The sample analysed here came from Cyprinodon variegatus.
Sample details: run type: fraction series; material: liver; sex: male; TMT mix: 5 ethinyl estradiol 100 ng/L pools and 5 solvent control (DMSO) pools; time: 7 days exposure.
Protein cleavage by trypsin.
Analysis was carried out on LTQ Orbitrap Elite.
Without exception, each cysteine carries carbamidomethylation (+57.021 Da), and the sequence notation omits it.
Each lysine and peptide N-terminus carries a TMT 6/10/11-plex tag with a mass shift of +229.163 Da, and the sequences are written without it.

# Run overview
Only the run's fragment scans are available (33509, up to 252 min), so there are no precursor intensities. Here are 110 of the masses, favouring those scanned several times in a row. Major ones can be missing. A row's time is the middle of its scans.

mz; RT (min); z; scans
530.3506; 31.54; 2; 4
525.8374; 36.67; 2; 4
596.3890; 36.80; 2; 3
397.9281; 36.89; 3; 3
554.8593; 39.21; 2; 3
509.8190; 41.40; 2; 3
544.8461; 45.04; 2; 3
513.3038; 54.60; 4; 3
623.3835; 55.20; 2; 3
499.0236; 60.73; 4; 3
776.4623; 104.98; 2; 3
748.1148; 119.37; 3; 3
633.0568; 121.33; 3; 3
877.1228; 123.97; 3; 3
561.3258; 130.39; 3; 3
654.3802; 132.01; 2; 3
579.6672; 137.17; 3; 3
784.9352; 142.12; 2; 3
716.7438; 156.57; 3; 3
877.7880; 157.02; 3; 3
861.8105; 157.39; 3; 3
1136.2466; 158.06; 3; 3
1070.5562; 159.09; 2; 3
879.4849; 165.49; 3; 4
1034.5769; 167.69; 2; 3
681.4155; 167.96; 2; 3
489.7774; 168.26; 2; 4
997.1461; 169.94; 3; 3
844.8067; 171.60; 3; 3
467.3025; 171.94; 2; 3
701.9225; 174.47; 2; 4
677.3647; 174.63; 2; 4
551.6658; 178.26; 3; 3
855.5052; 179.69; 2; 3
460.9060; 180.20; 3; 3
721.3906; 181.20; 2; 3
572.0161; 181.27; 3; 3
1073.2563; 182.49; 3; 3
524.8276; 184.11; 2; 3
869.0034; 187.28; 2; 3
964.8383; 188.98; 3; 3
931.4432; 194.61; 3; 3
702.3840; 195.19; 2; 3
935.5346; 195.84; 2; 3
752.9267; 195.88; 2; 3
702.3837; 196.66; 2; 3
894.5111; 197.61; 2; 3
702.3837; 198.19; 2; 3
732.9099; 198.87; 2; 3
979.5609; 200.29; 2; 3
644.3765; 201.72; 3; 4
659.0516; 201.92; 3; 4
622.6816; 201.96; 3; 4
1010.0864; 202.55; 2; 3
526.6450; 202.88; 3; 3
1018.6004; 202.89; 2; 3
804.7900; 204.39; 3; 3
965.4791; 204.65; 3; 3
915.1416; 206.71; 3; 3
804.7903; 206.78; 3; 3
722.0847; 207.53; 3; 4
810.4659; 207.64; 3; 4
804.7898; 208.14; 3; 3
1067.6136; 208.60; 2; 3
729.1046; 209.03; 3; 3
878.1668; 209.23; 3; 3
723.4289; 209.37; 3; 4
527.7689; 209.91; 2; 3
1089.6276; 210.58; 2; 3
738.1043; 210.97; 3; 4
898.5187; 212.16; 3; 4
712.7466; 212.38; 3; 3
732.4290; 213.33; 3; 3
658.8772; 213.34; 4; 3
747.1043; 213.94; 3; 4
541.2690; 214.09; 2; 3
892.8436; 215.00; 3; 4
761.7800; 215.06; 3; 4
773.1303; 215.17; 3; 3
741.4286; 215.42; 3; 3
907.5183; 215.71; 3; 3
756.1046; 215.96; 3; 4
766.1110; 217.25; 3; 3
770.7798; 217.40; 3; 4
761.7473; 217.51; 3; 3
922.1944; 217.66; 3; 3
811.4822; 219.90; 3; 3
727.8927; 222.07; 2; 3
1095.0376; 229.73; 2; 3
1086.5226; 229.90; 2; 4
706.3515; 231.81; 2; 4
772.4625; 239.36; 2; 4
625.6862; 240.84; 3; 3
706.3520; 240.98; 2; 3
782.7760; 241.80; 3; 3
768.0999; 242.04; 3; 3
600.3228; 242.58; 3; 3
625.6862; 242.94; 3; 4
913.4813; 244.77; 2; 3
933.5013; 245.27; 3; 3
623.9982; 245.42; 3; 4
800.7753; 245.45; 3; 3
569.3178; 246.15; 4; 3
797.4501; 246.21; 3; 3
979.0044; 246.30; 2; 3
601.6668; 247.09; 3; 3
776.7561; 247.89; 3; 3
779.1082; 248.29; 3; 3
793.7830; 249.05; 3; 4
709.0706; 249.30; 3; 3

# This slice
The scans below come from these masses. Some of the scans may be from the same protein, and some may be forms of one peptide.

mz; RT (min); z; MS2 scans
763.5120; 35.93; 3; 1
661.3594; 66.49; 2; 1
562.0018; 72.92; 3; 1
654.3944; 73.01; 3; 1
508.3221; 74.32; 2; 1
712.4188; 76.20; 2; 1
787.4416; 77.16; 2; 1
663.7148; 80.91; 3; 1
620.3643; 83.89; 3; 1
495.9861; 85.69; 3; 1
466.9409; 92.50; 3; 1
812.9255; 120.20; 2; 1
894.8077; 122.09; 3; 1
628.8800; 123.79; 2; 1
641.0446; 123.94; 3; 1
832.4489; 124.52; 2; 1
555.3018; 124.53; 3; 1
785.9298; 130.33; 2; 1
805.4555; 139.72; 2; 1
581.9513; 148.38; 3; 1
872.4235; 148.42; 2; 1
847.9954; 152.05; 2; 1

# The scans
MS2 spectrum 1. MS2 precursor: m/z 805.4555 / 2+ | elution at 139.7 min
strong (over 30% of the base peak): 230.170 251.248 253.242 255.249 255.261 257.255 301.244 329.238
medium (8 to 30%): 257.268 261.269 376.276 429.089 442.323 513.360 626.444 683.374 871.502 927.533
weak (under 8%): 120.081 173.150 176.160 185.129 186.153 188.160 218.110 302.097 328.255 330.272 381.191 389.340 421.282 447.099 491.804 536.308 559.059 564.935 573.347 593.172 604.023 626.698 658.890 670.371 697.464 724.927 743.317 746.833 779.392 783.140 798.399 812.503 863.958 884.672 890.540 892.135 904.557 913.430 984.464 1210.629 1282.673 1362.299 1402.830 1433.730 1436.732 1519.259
Peak labels: 376.28 -> y1 +K, 536.31 -> y2 +C, 683.37 -> y3 +F, 798.40 -> y4 +D, 913.43 -> y5 +D, 984.46 -> y6 +A, 329.24 -> b1 +V, 442.32 -> b2 +I, 513.36 -> b3 +A, 626.44 -> b4 +L, 812.50 -> b6 +AD, 927.53 -> b7 +D, 301.24 -> a1, 302.10 -> ADD internal, 120.08 -> imm. F, 230.17 -> cleaved tag
Putative peptide: VIALADDFCK, confident, 99%
Protein: EMAP like 4 (A0A3Q2CQF3)

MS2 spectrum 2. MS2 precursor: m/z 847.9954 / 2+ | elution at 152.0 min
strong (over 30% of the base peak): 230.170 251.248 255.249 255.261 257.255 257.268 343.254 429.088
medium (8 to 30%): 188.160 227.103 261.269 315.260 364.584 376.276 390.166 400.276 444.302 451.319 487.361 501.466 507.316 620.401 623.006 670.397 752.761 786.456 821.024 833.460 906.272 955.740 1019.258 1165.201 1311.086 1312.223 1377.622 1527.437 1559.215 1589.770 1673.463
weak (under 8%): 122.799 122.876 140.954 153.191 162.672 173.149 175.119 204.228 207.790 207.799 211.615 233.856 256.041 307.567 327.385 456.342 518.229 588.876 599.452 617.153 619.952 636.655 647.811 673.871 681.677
Peak labels: 376.28 -> y1 +K, 507.32 -> y2 +M, 620.40 -> y3 +L, 343.25 -> b1 +L, 444.30 -> b2 +T, 670.40 -> b4 +PE, 833.46 -> b5 +Y, 315.26 -> a1, 230.17 -> cleaved tag
Putative peptide: LTPEYLELMK, confident, 99%
Protein: Erlin-1 (A0A3Q2CD34)

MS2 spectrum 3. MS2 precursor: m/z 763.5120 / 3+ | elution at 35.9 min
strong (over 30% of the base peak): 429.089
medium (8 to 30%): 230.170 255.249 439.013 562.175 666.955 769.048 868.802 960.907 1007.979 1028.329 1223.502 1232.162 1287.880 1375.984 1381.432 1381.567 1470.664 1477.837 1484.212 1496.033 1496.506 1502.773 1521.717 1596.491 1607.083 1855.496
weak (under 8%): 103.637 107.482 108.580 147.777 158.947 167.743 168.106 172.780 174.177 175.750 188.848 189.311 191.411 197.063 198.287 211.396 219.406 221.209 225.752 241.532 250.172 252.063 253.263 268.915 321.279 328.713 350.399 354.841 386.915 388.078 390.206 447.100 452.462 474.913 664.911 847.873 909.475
Peak labels: no ion series assigned
Putative peptide: not identified

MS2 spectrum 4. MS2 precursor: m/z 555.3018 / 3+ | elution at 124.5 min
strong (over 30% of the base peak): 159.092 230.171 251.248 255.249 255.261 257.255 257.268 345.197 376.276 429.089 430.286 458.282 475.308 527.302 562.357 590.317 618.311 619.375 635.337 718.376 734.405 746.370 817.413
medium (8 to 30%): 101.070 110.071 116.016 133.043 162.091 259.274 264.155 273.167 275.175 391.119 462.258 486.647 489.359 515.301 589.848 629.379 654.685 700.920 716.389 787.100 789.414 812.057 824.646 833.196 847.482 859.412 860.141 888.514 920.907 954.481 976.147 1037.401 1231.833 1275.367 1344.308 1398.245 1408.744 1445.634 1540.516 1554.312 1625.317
Peak labels: 376.28 -> y1 +K, 562.36 -> y2 +W, 619.38 -> y3 +G, 734.41 -> y4 +N[+0.9840], 847.48 -> y5 +L, 345.20 -> b1 +D, 458.28 -> b2 +L, 618.31 -> b3 +C, 746.37 -> b4 +Q, 817.41 -> b5 +A, 273.17 -> y2-NH3++, 716.39 -> y4-H2O, 430.29 -> a2, 590.32 -> a3, 718.38 -> a4, 789.41 -> a5, 101.07 -> imm. Q, 133.04 -> imm. C(cam), 159.09 -> imm. W, 230.17 -> cleaved tag
Putative peptide: DLCQALN[+0.9840]GWK, fairly confident, 90%
Protein: Sorcin (A0A3Q2E6R1)

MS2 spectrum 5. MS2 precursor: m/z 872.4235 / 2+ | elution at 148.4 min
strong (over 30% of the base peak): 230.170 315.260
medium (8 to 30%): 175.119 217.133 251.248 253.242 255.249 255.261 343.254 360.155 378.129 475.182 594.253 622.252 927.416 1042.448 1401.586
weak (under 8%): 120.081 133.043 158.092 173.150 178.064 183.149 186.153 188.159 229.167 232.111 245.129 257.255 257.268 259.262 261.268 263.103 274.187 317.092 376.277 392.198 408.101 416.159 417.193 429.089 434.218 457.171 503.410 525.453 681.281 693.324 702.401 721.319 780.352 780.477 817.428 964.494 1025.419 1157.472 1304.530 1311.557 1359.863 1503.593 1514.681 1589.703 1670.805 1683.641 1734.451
Peak labels: 175.12 -> y1 +R, 274.19 -> y2 +V, 434.22 -> y3 +C, 594.25 -> y4 +C, 681.28 -> y5 +S, 780.35 -> y6 +V, 927.42 -> y7 +F, 1042.45 -> y8 +D, 1157.47 -> y9 +D, 1304.53 -> y10 +F, 1401.59 -> y11 +P, 343.25 -> b1 +I, 702.40 -> b4 +PFD, 817.43 -> b5 +D, 964.49 -> b6 +F, 158.09 -> y1-NH3, 417.19 -> y3-NH3, 1025.42 -> y8-NH3, 315.26 -> a1, 360.16 -> PFD internal, 378.13 -> FDD internal, 408.10 -> SCC internal, 475.18 -> PFDD internal, 622.25 -> PFDDF internal, 721.32 -> PFDDFV internal, 120.08 -> imm. F, 133.04 -> imm. C(cam), 230.17 -> cleaved tag
Putative peptide: IPFDDFVSCCVR, confident, 99%
Protein: Sorcin (A0A3Q2E6R1)

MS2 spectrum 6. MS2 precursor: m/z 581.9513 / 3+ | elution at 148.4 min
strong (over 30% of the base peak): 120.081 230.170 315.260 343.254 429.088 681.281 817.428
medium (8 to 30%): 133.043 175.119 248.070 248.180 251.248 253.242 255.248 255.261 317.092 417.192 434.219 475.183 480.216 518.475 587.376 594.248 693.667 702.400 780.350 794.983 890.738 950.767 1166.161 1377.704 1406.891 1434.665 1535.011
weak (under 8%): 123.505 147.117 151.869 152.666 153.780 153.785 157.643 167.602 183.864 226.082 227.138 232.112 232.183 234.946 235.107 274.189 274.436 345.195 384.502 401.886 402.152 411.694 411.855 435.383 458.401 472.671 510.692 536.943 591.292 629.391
The same neutral mass as scan 5, in a different charge state and at about the same time. Shared peaks include scan 5's b4, b5, y1, y2, y3, y4, y5 and y6.
Peak labels: 175.12 -> y1 +R, 274.19 -> y2 +V, 434.22 -> y3 +C, 594.25 -> y4 +C, 681.28 -> y5 +S, 780.35 -> y6 +V, 343.25 -> b1 +I, 587.38 -> b3 +PF, 702.40 -> b4 +D, 817.43 -> b5 +D, 417.19 -> y3-NH3, 315.26 -> a1, 248.07 -> SC internal, 475.18 -> PFDD internal, 120.08 -> imm. F, 133.04 -> imm. C(cam), 230.17 -> cleaved tag
Putative peptide: IPFDDFVSCCVR, confident, 99%
Protein: Sorcin (A0A3Q2E6R1)

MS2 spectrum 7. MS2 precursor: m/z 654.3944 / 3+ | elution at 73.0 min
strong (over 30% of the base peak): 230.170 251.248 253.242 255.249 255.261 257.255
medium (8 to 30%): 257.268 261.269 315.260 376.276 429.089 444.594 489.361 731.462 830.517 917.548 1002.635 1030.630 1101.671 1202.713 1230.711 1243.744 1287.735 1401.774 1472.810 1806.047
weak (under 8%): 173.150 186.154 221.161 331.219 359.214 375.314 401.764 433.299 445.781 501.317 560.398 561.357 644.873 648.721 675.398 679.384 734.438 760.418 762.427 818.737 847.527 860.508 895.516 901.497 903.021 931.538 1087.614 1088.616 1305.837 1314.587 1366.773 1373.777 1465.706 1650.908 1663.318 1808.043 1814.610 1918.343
Peak labels: 376.28 -> y1 +K, 489.36 -> y2 +I, 560.40 -> y3 +A, 731.46 -> y5 +GN, 860.51 -> y6 +E, 931.54 -> y7 +A, 359.21 -> b1 +E, 830.52 -> b3 +KN, 917.55 -> b4 +S, 1030.63 -> b5 +L, 1101.67 -> b6 +A, 1230.71 -> b7 +E, 1287.74 -> b8 +G, 1401.77 -> b9 +N, 1472.81 -> b10 +A, 331.22 -> a1, 1002.64 -> a5, 1202.71 -> a7, 1373.78 -> a9, 648.72 -> p-NH3+++, 230.17 -> cleaved tag
Putative peptide: EKNSLAEGNAIK, confident, 99%
Protein: EMAP like 4 (A0A3Q2CQF3)

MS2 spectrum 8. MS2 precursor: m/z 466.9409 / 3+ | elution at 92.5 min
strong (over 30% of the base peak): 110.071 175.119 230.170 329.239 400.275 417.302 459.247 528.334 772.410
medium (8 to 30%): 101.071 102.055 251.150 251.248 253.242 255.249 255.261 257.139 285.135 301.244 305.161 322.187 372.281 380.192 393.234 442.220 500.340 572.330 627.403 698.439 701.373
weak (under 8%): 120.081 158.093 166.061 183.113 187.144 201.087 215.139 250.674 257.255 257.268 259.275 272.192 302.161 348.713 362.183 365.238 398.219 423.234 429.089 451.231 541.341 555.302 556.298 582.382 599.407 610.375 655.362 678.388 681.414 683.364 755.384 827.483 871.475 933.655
Peak labels: 175.12 -> y1 +R, 322.19 -> y2 +F, 459.25 -> y3 +H, 572.33 -> y4 +I, 701.37 -> y5 +E, 772.41 -> y6 +A, 871.48 -> y7 +V, 329.24 -> b1 +V, 400.28 -> b2 +A, 528.33 -> b3 +Q, 627.40 -> b4 +V, 698.44 -> b5 +A, 827.48 -> b6 +E, 158.09 -> y1-NH3, 305.16 -> y2-NH3, 442.22 -> y3-NH3, 555.30 -> y4-NH3, 683.36 -> y5-H2O, 755.38 -> y6-NH3, 610.38 -> b4-NH3, 681.41 -> b5-NH3, 301.24 -> a1, 372.28 -> a2, 500.34 -> a3, 599.41 -> a4, 201.09 -> AE internal, 251.15 -> IH internal, 257.14 -> HF-CO internal, 285.14 -> HF internal, 362.18 -> EIH-H2O internal, 380.19 -> EIH internal, 398.22 -> IHF internal, 451.23 -> AEIH internal, 101.07 -> imm. Q, 102.06 -> imm. E, 110.07 -> imm. H, 120.08 -> imm. F, 230.17 -> cleaved tag
Putative peptide: VAQVAEIHFR, confident, 99%
Protein: Erlin-1 (A0A3Q2CD34)

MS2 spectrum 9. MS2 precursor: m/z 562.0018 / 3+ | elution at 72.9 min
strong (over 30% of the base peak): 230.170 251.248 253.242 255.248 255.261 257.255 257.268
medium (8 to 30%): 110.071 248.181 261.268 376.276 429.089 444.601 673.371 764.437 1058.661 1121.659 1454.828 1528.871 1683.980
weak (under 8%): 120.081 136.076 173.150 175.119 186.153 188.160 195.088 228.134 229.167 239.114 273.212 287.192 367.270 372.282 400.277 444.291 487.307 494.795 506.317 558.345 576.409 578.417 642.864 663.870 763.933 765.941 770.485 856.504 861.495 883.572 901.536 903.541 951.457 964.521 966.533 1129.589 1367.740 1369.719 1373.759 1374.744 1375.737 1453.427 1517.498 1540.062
Peak labels: 376.28 -> y1 +K, 367.27 -> y2++ +K, 506.32 -> y4++ +YD, 642.86 -> y7++ +SAD, 287.19 -> b1 +G, 400.28 -> b2 +I, 487.31 -> b3 +S, 558.35 -> b4 +A, 673.37 -> b5 +D, 951.46 -> b7 +YD, 372.28 -> a2, 1683.98 -> p, 136.08 -> imm. Y, 230.17 -> cleaved tag
Putative peptide: GISADYDKK, fairly confident, 90%
Protein: Eukaryotic translation initiation factor 1 (A0A3Q2D289)

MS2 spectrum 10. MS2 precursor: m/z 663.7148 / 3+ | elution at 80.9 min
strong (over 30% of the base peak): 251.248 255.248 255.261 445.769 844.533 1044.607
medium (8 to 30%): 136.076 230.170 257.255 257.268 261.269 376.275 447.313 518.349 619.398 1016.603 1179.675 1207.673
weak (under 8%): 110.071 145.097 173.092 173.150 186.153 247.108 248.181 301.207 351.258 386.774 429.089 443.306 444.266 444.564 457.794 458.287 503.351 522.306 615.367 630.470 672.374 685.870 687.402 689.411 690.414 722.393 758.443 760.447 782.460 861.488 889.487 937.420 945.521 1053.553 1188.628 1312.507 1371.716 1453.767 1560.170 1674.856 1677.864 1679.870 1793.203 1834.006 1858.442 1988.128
Peak labels: 376.28 -> y1 +K, 447.31 -> y2 +A, 518.35 -> y3 +A, 619.40 -> y4 +T, 782.46 -> y5 +Y, 945.52 -> y6 +Y, 444.56 -> y10+++, 301.21 -> b1 +A, 844.53 -> b4 +KAD, 458.29 -> b5++ +A, 1044.61 -> b6 +E, 1207.67 -> b7 +Y, 685.87 -> b8++ +Y, 1453.77 -> b9-H2O, 630.47 -> a2, 1179.68 -> a7, 615.37 -> KADA internal, 136.08 -> imm. Y, 230.17 -> cleaved tag
Putative peptide: AKADAEYYTAAK, confident, 99%
Protein: Erlin-1 (A0A3Q2CD34)

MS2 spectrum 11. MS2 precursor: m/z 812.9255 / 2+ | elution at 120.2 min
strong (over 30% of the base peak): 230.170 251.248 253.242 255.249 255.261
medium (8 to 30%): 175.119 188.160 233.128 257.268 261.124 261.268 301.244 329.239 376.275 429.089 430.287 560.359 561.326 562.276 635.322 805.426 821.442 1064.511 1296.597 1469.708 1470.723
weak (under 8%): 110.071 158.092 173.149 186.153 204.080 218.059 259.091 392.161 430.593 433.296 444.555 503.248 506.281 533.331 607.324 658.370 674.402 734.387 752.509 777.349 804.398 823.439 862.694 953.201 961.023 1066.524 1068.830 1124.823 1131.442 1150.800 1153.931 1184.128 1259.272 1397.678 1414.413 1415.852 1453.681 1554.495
Peak labels: 175.12 -> y1 +R, 562.28 -> y5, 804.40 -> y7 +LE, 1064.51 -> y9 +PY, 1296.60 -> y11 +TM, 329.24 -> b1 +V, 430.29 -> b2 +T, 561.33 -> b3 +M, 658.37 -> b4 +P, 821.44 -> b5 +Y, 158.09 -> y1-NH3, 301.24 -> a1, 533.33 -> a3, 392.16 -> MPY internal, 503.25 -> PYLE internal, 230.17 -> cleaved tag
Putative peptide: VTMPYLEGCAVR, confident, 99%
Protein: Prolyl endopeptidase (A0A3Q2EA85)

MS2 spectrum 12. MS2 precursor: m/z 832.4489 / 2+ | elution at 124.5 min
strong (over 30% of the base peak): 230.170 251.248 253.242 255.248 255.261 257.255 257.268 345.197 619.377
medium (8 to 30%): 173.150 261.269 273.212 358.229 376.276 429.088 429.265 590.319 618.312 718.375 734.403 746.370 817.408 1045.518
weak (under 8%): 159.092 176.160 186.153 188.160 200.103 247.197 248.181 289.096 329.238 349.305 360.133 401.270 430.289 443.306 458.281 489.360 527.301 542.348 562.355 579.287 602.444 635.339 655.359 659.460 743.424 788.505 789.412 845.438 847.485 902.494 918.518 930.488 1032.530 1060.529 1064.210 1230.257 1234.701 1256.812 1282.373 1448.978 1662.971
Same neutral mass as scan 4, in a different charge state and at about the same time. The peaks in common include that scan's b3, b4, b5, y1, y2, y3, y4 and y5.
Peak labels: 376.28 -> y1 +K, 562.36 -> y2 +W, 619.38 -> y3 +G, 734.40 -> y4 +N[+0.9840], 847.49 -> y5 +L, 918.52 -> y6 +A, 345.20 -> b1 +D, 458.28 -> b2 +L, 618.31 -> b3 +C, 746.37 -> b4 +Q, 817.41 -> b5 +A, 930.49 -> b6 +L, 1045.52 -> b7 +N[+0.9840], 430.29 -> a2, 590.32 -> a3, 718.38 -> a4, 789.41 -> a5, 902.49 -> a6, 360.13 -> CQA internal, 159.09 -> imm. W, 230.17 -> cleaved tag
Putative peptide: DLCQALN[+0.9840]GWK, confident, 99%
Protein: Sorcin (A0A3Q2E6R1)

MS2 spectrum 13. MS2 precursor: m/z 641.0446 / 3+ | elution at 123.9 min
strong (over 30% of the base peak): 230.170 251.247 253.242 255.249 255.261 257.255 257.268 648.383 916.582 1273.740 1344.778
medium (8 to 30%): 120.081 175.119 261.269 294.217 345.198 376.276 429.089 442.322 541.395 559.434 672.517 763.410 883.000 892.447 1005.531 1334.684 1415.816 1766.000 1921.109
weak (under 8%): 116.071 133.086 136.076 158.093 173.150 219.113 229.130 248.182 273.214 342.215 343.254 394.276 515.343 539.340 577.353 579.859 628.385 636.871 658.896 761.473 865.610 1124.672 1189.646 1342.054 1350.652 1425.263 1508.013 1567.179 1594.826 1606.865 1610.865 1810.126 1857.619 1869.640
Peak labels: 175.12 -> y1 +R, 648.38 -> y6, 763.41 -> y7 +D, 892.45 -> y8 +E, 1005.53 -> y9 +I, 1334.68 -> y12 +ISE, 294.22 -> b1++ +K, 394.28 -> b3++ +IS, 916.58 -> b4 +E, 515.34 -> b5++ +I, 579.86 -> b6++ +E, 1273.74 -> b7 +D, 1344.78 -> b8 +A, 1415.82 -> b9 +A, 158.09 -> y1-NH3, 229.13 -> y2-NH3, 342.22 -> y3-NH3, 559.43 -> a1, 672.52 -> a2, 1921.11 -> p, 120.08 -> imm. F, 230.17 -> cleaved tag
Putative peptide: KISEIEDAAFLAR, confident, 99%
Protein: Erlin-1 (A0A3Q2CD34)

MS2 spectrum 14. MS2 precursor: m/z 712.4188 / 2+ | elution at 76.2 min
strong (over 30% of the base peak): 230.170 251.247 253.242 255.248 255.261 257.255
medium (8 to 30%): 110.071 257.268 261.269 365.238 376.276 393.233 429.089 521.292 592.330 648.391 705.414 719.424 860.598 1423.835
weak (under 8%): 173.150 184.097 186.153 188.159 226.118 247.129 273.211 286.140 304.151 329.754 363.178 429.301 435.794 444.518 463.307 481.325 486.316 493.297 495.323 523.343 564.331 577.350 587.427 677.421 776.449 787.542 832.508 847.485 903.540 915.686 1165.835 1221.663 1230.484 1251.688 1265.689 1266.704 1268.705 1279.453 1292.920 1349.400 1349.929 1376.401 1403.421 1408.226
Peak labels: 376.28 -> y1 +K, 463.31 -> y2 +S, 577.35 -> y3 +N, 648.39 -> y4 +A, 719.42 -> y5 +A, 832.51 -> y6 +I, 903.54 -> y7 +A, 393.23 -> b1 +Y, 521.29 -> b2 +Q, 592.33 -> b3 +A, 705.41 -> b4 +I, 776.45 -> b5 +A, 847.49 -> b6 +A, 365.24 -> a1, 493.30 -> a2, 564.33 -> a3, 677.42 -> a4, 1423.84 -> p, 230.17 -> cleaved tag
Putative peptide: YQAIAANSK, confident, 99%
Protein: Erlin-1 (A0A3Q2CD34)

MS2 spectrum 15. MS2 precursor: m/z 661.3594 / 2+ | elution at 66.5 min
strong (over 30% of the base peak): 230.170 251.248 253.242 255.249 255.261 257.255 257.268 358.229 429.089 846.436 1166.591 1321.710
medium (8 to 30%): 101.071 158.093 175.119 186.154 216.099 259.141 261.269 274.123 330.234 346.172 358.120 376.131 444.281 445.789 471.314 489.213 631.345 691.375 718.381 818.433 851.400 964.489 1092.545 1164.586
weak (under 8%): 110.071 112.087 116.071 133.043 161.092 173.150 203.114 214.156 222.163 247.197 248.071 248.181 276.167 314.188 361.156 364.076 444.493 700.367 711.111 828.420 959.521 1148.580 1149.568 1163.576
Peak labels: 175.12 -> y1 +R, 276.17 -> y2 +T, 691.38 -> y6, 851.40 -> y7 +C, 964.49 -> y8 +I, 358.23 -> b1 +Q, 471.31 -> b2 +I, 631.35 -> b3 +C, 718.38 -> b4 +S, 846.44 -> b5 +Q, 959.52 -> b6 +L, 158.09 -> y1-NH3, 259.14 -> y2-NH3, 346.17 -> y3-NH3, 700.37 -> b4-H2O, 828.42 -> b5-H2O, 330.23 -> a1, 1321.71 -> p, 358.12 -> CSQ-H2O internal, 361.16 -> ICS internal, 376.13 -> CSQ internal, 489.21 -> ICSQ internal, 101.07 -> imm. Q, 112.09 -> imm. R-NH3, 133.04 -> imm. C(cam), 230.17 -> cleaved tag
Putative peptide: QICSQLSTR, confident, 99%
Protein: RAB GTPase activating protein 1 like (RABGAP1L, A0A3Q2D3M7)

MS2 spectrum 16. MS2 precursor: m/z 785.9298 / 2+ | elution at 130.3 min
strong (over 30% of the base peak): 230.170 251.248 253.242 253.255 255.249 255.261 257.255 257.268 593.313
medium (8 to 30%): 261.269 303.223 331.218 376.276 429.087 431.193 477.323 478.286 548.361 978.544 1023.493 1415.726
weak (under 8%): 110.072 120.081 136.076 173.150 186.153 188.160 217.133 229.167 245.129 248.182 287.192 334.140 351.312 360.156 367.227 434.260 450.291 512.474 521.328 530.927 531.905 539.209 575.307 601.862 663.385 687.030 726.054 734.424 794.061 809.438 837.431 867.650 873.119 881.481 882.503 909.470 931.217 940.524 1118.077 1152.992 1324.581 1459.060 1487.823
Peak labels: 376.28 -> y1 +K, 477.32 -> y2 +T, 548.36 -> y3 +A, 663.39 -> y4 +D, 734.42 -> y5 +A, 978.54 -> y7 +PF, 331.22 -> b1 +T, 478.29 -> b2 +F, 593.31 -> b3 +D, 837.43 -> b5 +PF, 1023.49 -> b7 +AD, 575.31 -> b3-H2O, 303.22 -> a1, 450.29 -> a2, 809.44 -> a5, 334.14 -> FAD internal, 360.16 -> FDP internal, 431.19 -> DPFA internal, 120.08 -> imm. F, 230.17 -> cleaved tag
Putative peptide: TFDPFADATK, confident, 99%
Protein: Eukaryotic translation initiation factor 1 (A0A3Q2D289)

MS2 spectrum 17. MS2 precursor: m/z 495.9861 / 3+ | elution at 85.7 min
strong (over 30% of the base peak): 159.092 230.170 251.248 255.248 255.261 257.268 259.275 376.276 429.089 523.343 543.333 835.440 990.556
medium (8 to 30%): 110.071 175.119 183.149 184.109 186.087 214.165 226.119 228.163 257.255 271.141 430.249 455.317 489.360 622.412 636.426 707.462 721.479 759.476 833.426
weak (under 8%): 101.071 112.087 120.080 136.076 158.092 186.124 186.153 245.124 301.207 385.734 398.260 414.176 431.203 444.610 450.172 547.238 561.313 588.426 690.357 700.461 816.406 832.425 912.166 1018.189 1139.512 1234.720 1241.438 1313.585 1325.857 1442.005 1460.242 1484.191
Peak labels: no ion series assigned
Putative peptide: unknown

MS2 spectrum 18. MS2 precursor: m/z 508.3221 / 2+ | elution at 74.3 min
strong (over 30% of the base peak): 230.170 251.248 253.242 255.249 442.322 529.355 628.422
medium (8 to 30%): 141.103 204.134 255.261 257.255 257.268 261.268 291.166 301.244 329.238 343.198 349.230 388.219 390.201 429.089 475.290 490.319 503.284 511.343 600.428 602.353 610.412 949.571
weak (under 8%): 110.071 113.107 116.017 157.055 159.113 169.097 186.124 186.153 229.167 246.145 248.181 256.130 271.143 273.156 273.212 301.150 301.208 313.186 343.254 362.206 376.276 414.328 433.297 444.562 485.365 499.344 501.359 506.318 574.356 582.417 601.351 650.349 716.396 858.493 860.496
Peak labels: no ion series assigned
Putative peptide: none found

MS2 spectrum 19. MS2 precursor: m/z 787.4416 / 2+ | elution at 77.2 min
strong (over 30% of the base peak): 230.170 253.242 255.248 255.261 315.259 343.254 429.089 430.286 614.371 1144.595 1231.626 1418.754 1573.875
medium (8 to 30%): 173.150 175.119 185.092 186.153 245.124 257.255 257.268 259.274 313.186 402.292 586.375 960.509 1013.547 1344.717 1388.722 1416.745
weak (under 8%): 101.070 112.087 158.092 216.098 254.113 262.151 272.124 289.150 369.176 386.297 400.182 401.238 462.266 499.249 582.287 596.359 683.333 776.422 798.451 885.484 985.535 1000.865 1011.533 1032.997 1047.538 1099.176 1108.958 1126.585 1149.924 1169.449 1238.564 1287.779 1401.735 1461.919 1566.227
Peak labels: 175.12 -> y1 +R, 262.15 -> y2 +S, 462.27 -> y4 +TV, 776.42 -> y7 +SQV, 960.51 -> y9 +PS, 1047.54 -> y10 +S, 1144.60 -> y11 +P, 1231.63 -> y12 +S, 343.25 -> b1 +L, 430.29 -> b2 +S, 614.37 -> b4 +PS, 798.45 -> b6 +PS, 885.48 -> b7 +S, 1013.55 -> b8 +Q, 158.09 -> y1-NH3, 245.12 -> y2-NH3, 1126.59 -> y11-H2O, 596.36 -> b4-H2O, 315.26 -> a1, 402.29 -> a2, 586.38 -> a4, 1573.88 -> p, 254.11 -> SPS-H2O internal, 272.12 -> SPS internal, 369.18 -> SPSP internal, 400.18 -> PSSQ internal, 499.25 -> PSSQV internal, 101.07 -> imm. Q, 112.09 -> imm. R-NH3, 230.17 -> cleaved tag
Putative peptide: LSPSPSSQVTVSR, confident, 99%
Protein: Lamin B2 (A0A3Q2CXX1)

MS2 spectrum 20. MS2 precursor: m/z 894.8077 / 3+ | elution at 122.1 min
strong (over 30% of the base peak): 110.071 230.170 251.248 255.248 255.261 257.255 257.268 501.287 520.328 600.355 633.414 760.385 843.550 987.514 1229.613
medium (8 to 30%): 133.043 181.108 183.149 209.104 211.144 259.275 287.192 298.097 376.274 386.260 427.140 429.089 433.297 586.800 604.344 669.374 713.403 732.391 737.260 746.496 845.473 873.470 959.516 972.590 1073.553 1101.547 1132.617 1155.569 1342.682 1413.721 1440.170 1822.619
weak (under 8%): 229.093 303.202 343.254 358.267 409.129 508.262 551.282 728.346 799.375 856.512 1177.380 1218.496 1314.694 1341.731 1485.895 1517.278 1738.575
Peak labels: 376.27 -> y1 +K, 433.30 -> y2 +G, 520.33 -> y3 +S, 633.41 -> y4 +L, 746.50 -> y5 +L, 843.55 -> y6 +P, 972.59 -> y7 +E, 1132.62 -> y8 +C, 287.19 -> b1 +G, 386.26 -> b2 +V, 501.29 -> b3 +D, 600.36 -> b4 +V, 760.39 -> b5 +C, 873.47 -> b6 +I, 987.51 -> b7 +N, 1101.55 -> b8 +N, 1229.61 -> b10 +AG, 1413.72 -> b12 +LA, 1155.57 -> b9-NH3, 358.27 -> a2, 732.39 -> a5, 845.47 -> a6, 959.52 -> a7, 1073.55 -> a8, 181.11 -> AH-CO internal, 183.15 -> PL-CO internal, 209.10 -> AH internal, 211.14 -> PL internal, 229.09 -> NN internal, 298.10 -> HC internal, 409.13 -> HCE-H2O internal, 427.14 -> HCE internal, 110.07 -> imm. H, 133.04 -> imm. C(cam), 230.17 -> cleaved tag
Putative peptide: GVDVCINNAGLAHCEPLLSGK, confident, 99%
Protein: Dehydrogenase/reductase SDR family member 11 (A0A3Q2D9Y8)

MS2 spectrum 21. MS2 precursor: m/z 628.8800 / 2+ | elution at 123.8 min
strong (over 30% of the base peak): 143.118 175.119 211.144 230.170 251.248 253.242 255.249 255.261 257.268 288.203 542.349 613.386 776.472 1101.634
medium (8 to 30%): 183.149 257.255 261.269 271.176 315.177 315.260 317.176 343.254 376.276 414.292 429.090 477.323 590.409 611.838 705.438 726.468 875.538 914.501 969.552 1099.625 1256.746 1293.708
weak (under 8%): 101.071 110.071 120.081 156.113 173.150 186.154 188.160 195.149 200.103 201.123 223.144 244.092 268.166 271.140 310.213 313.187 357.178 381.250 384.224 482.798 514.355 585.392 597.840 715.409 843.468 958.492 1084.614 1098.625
Peak labels: 175.12 -> y1 +R, 288.20 -> y2 +L, 715.41 -> y6, 843.47 -> y7 +Q, 914.50 -> y8 +A, 343.25 -> b1 +L, 414.29 -> b2 +A, 542.35 -> b3 +Q, 613.39 -> b4 +A, 726.47 -> b5 +L, 969.55 -> b7 +QD, 271.18 -> y2-NH3, 315.26 -> a1, 514.36 -> a3, 585.39 -> a4, 1256.75 -> p, 271.14 -> AQA internal, 313.19 -> QAL internal, 357.18 -> LQD internal, 384.22 -> AQAL internal, 101.07 -> imm. Q, 230.17 -> cleaved tag
Putative peptide: LAQALQDLR, confident, 99%
Protein: Lamin B2 (A0A3Q2CXX1)

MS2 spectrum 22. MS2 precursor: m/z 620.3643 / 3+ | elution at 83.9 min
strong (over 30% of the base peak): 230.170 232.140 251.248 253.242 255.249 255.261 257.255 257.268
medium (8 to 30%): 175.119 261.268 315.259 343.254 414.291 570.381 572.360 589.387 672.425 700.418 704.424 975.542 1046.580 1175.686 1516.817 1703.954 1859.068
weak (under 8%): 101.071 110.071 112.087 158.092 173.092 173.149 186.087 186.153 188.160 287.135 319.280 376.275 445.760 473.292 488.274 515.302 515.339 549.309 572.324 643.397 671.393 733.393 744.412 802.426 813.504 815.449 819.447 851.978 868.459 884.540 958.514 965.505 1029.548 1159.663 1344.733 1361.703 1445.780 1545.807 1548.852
Peak labels: 175.12 -> y1 +R, 232.14 -> y2 +G, 704.42 -> y4 +KD, 819.45 -> y5 +D, 975.54 -> y7 +GV, 488.27 -> y7++, 1046.58 -> y8 +A, 1159.66 -> y9 +I, 1344.73 -> y11 +GQ, 1445.78 -> y12 +T, 1516.82 -> y13 +A, 343.25 -> b1 +I, 414.29 -> b2 +A, 515.34 -> b3 +T, 572.36 -> b4 +G, 700.42 -> b5 +Q, 813.50 -> b6 +I, 884.54 -> b7 +A, 158.09 -> y1-NH3, 802.43 -> y5-NH3, 958.51 -> y7-NH3, 1029.55 -> y8-NH3, 315.26 -> a1, 672.43 -> a5, 1859.07 -> p, 287.14 -> TGQ internal, 101.07 -> imm. Q, 112.09 -> imm. R-NH3, 230.17 -> cleaved tag
Putative peptide: IATGQIAGVDKDGR, confident, 99%
Protein: EMAP like 4 (A0A3Q2CQF3)

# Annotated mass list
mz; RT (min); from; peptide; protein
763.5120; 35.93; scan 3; unknown; -
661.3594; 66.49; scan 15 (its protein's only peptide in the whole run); QICSQLSTR; RABGAP1L (rests on one peptide)
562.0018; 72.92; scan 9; GISADYDKK; Eukaryotic translation initiation factor 1 (A0A3Q2D289)
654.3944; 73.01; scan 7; EKNSLAEGNAIK; EMAP like 4 (A0A3Q2CQF3)
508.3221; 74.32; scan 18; unknown; -
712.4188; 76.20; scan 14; YQAIAANSK; Erlin-1 (A0A3Q2CD34)
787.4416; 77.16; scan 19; LSPSPSSQVTVSR; Lamin B2 (A0A3Q2CXX1)
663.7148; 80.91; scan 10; AKADAEYYTAAK; Erlin-1 (A0A3Q2CD34)
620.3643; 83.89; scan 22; IATGQIAGVDKDGR; EMAP like 4 (A0A3Q2CQF3)
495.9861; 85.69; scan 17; unknown; -
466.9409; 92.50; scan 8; VAQVAEIHFR; Erlin-1 (A0A3Q2CD34)
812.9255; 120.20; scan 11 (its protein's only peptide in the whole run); VTMPYLEGCAVR; Prolyl endopeptidase (A0A3Q2EA85) (rests on one peptide)
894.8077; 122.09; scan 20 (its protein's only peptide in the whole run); GVDVCINNAGLAHCEPLLSGK; Dehydrogenase/reductase SDR family member 11 (A0A3Q2D9Y8) (rests on one peptide)
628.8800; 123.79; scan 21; LAQALQDLR; Lamin B2 (A0A3Q2CXX1)
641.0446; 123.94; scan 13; KISEIEDAAFLAR; Erlin-1 (A0A3Q2CD34)
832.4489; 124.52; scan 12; DLCQALN[+0.9840]GWK; Sorcin (A0A3Q2E6R1)
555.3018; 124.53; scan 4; DLCQALN[+0.9840]GWK; Sorcin (A0A3Q2E6R1)
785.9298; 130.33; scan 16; TFDPFADATK; Eukaryotic translation initiation factor 1 (A0A3Q2D289)
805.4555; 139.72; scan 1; VIALADDFCK; EMAP like 4 (A0A3Q2CQF3)
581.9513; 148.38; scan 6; IPFDDFVSCCVR; Sorcin (A0A3Q2E6R1)
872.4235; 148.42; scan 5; IPFDDFVSCCVR; Sorcin (A0A3Q2E6R1)
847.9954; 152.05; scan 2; LTPEYLELMK; Erlin-1 (A0A3Q2CD34)

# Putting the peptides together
- Scans 1, 7 and 22: 3 peptides of EMAP like 4 (A0A3Q2CQF3). These scans cover residues 104-115, 211-224 and 692-701 of its 857 residues.
- Scans 2, 8, 10, 13 and 14: 5 peptides of Erlin-1 (A0A3Q2CD34). These scans cover residues 223-232, 243-255, 258-269 and 278-296 of its 338 residues.
- Scans 4, 5, 6 and 12: 2 peptides of Sorcin (A0A3Q2E6R1). These scans cover residues 41-50 and 98-109 of its 116 residues.
- Scans 9 and 16: 2 peptides of Eukaryotic translation initiation factor 1 (A0A3Q2D289). These scans cover residues 9-18 and 49-57 of its 113 residues.
- Scans 19 and 21: 2 peptides of Lamin B2 (A0A3Q2CXX1). These scans cover residues 241-249 and 389-401 of its 577 residues.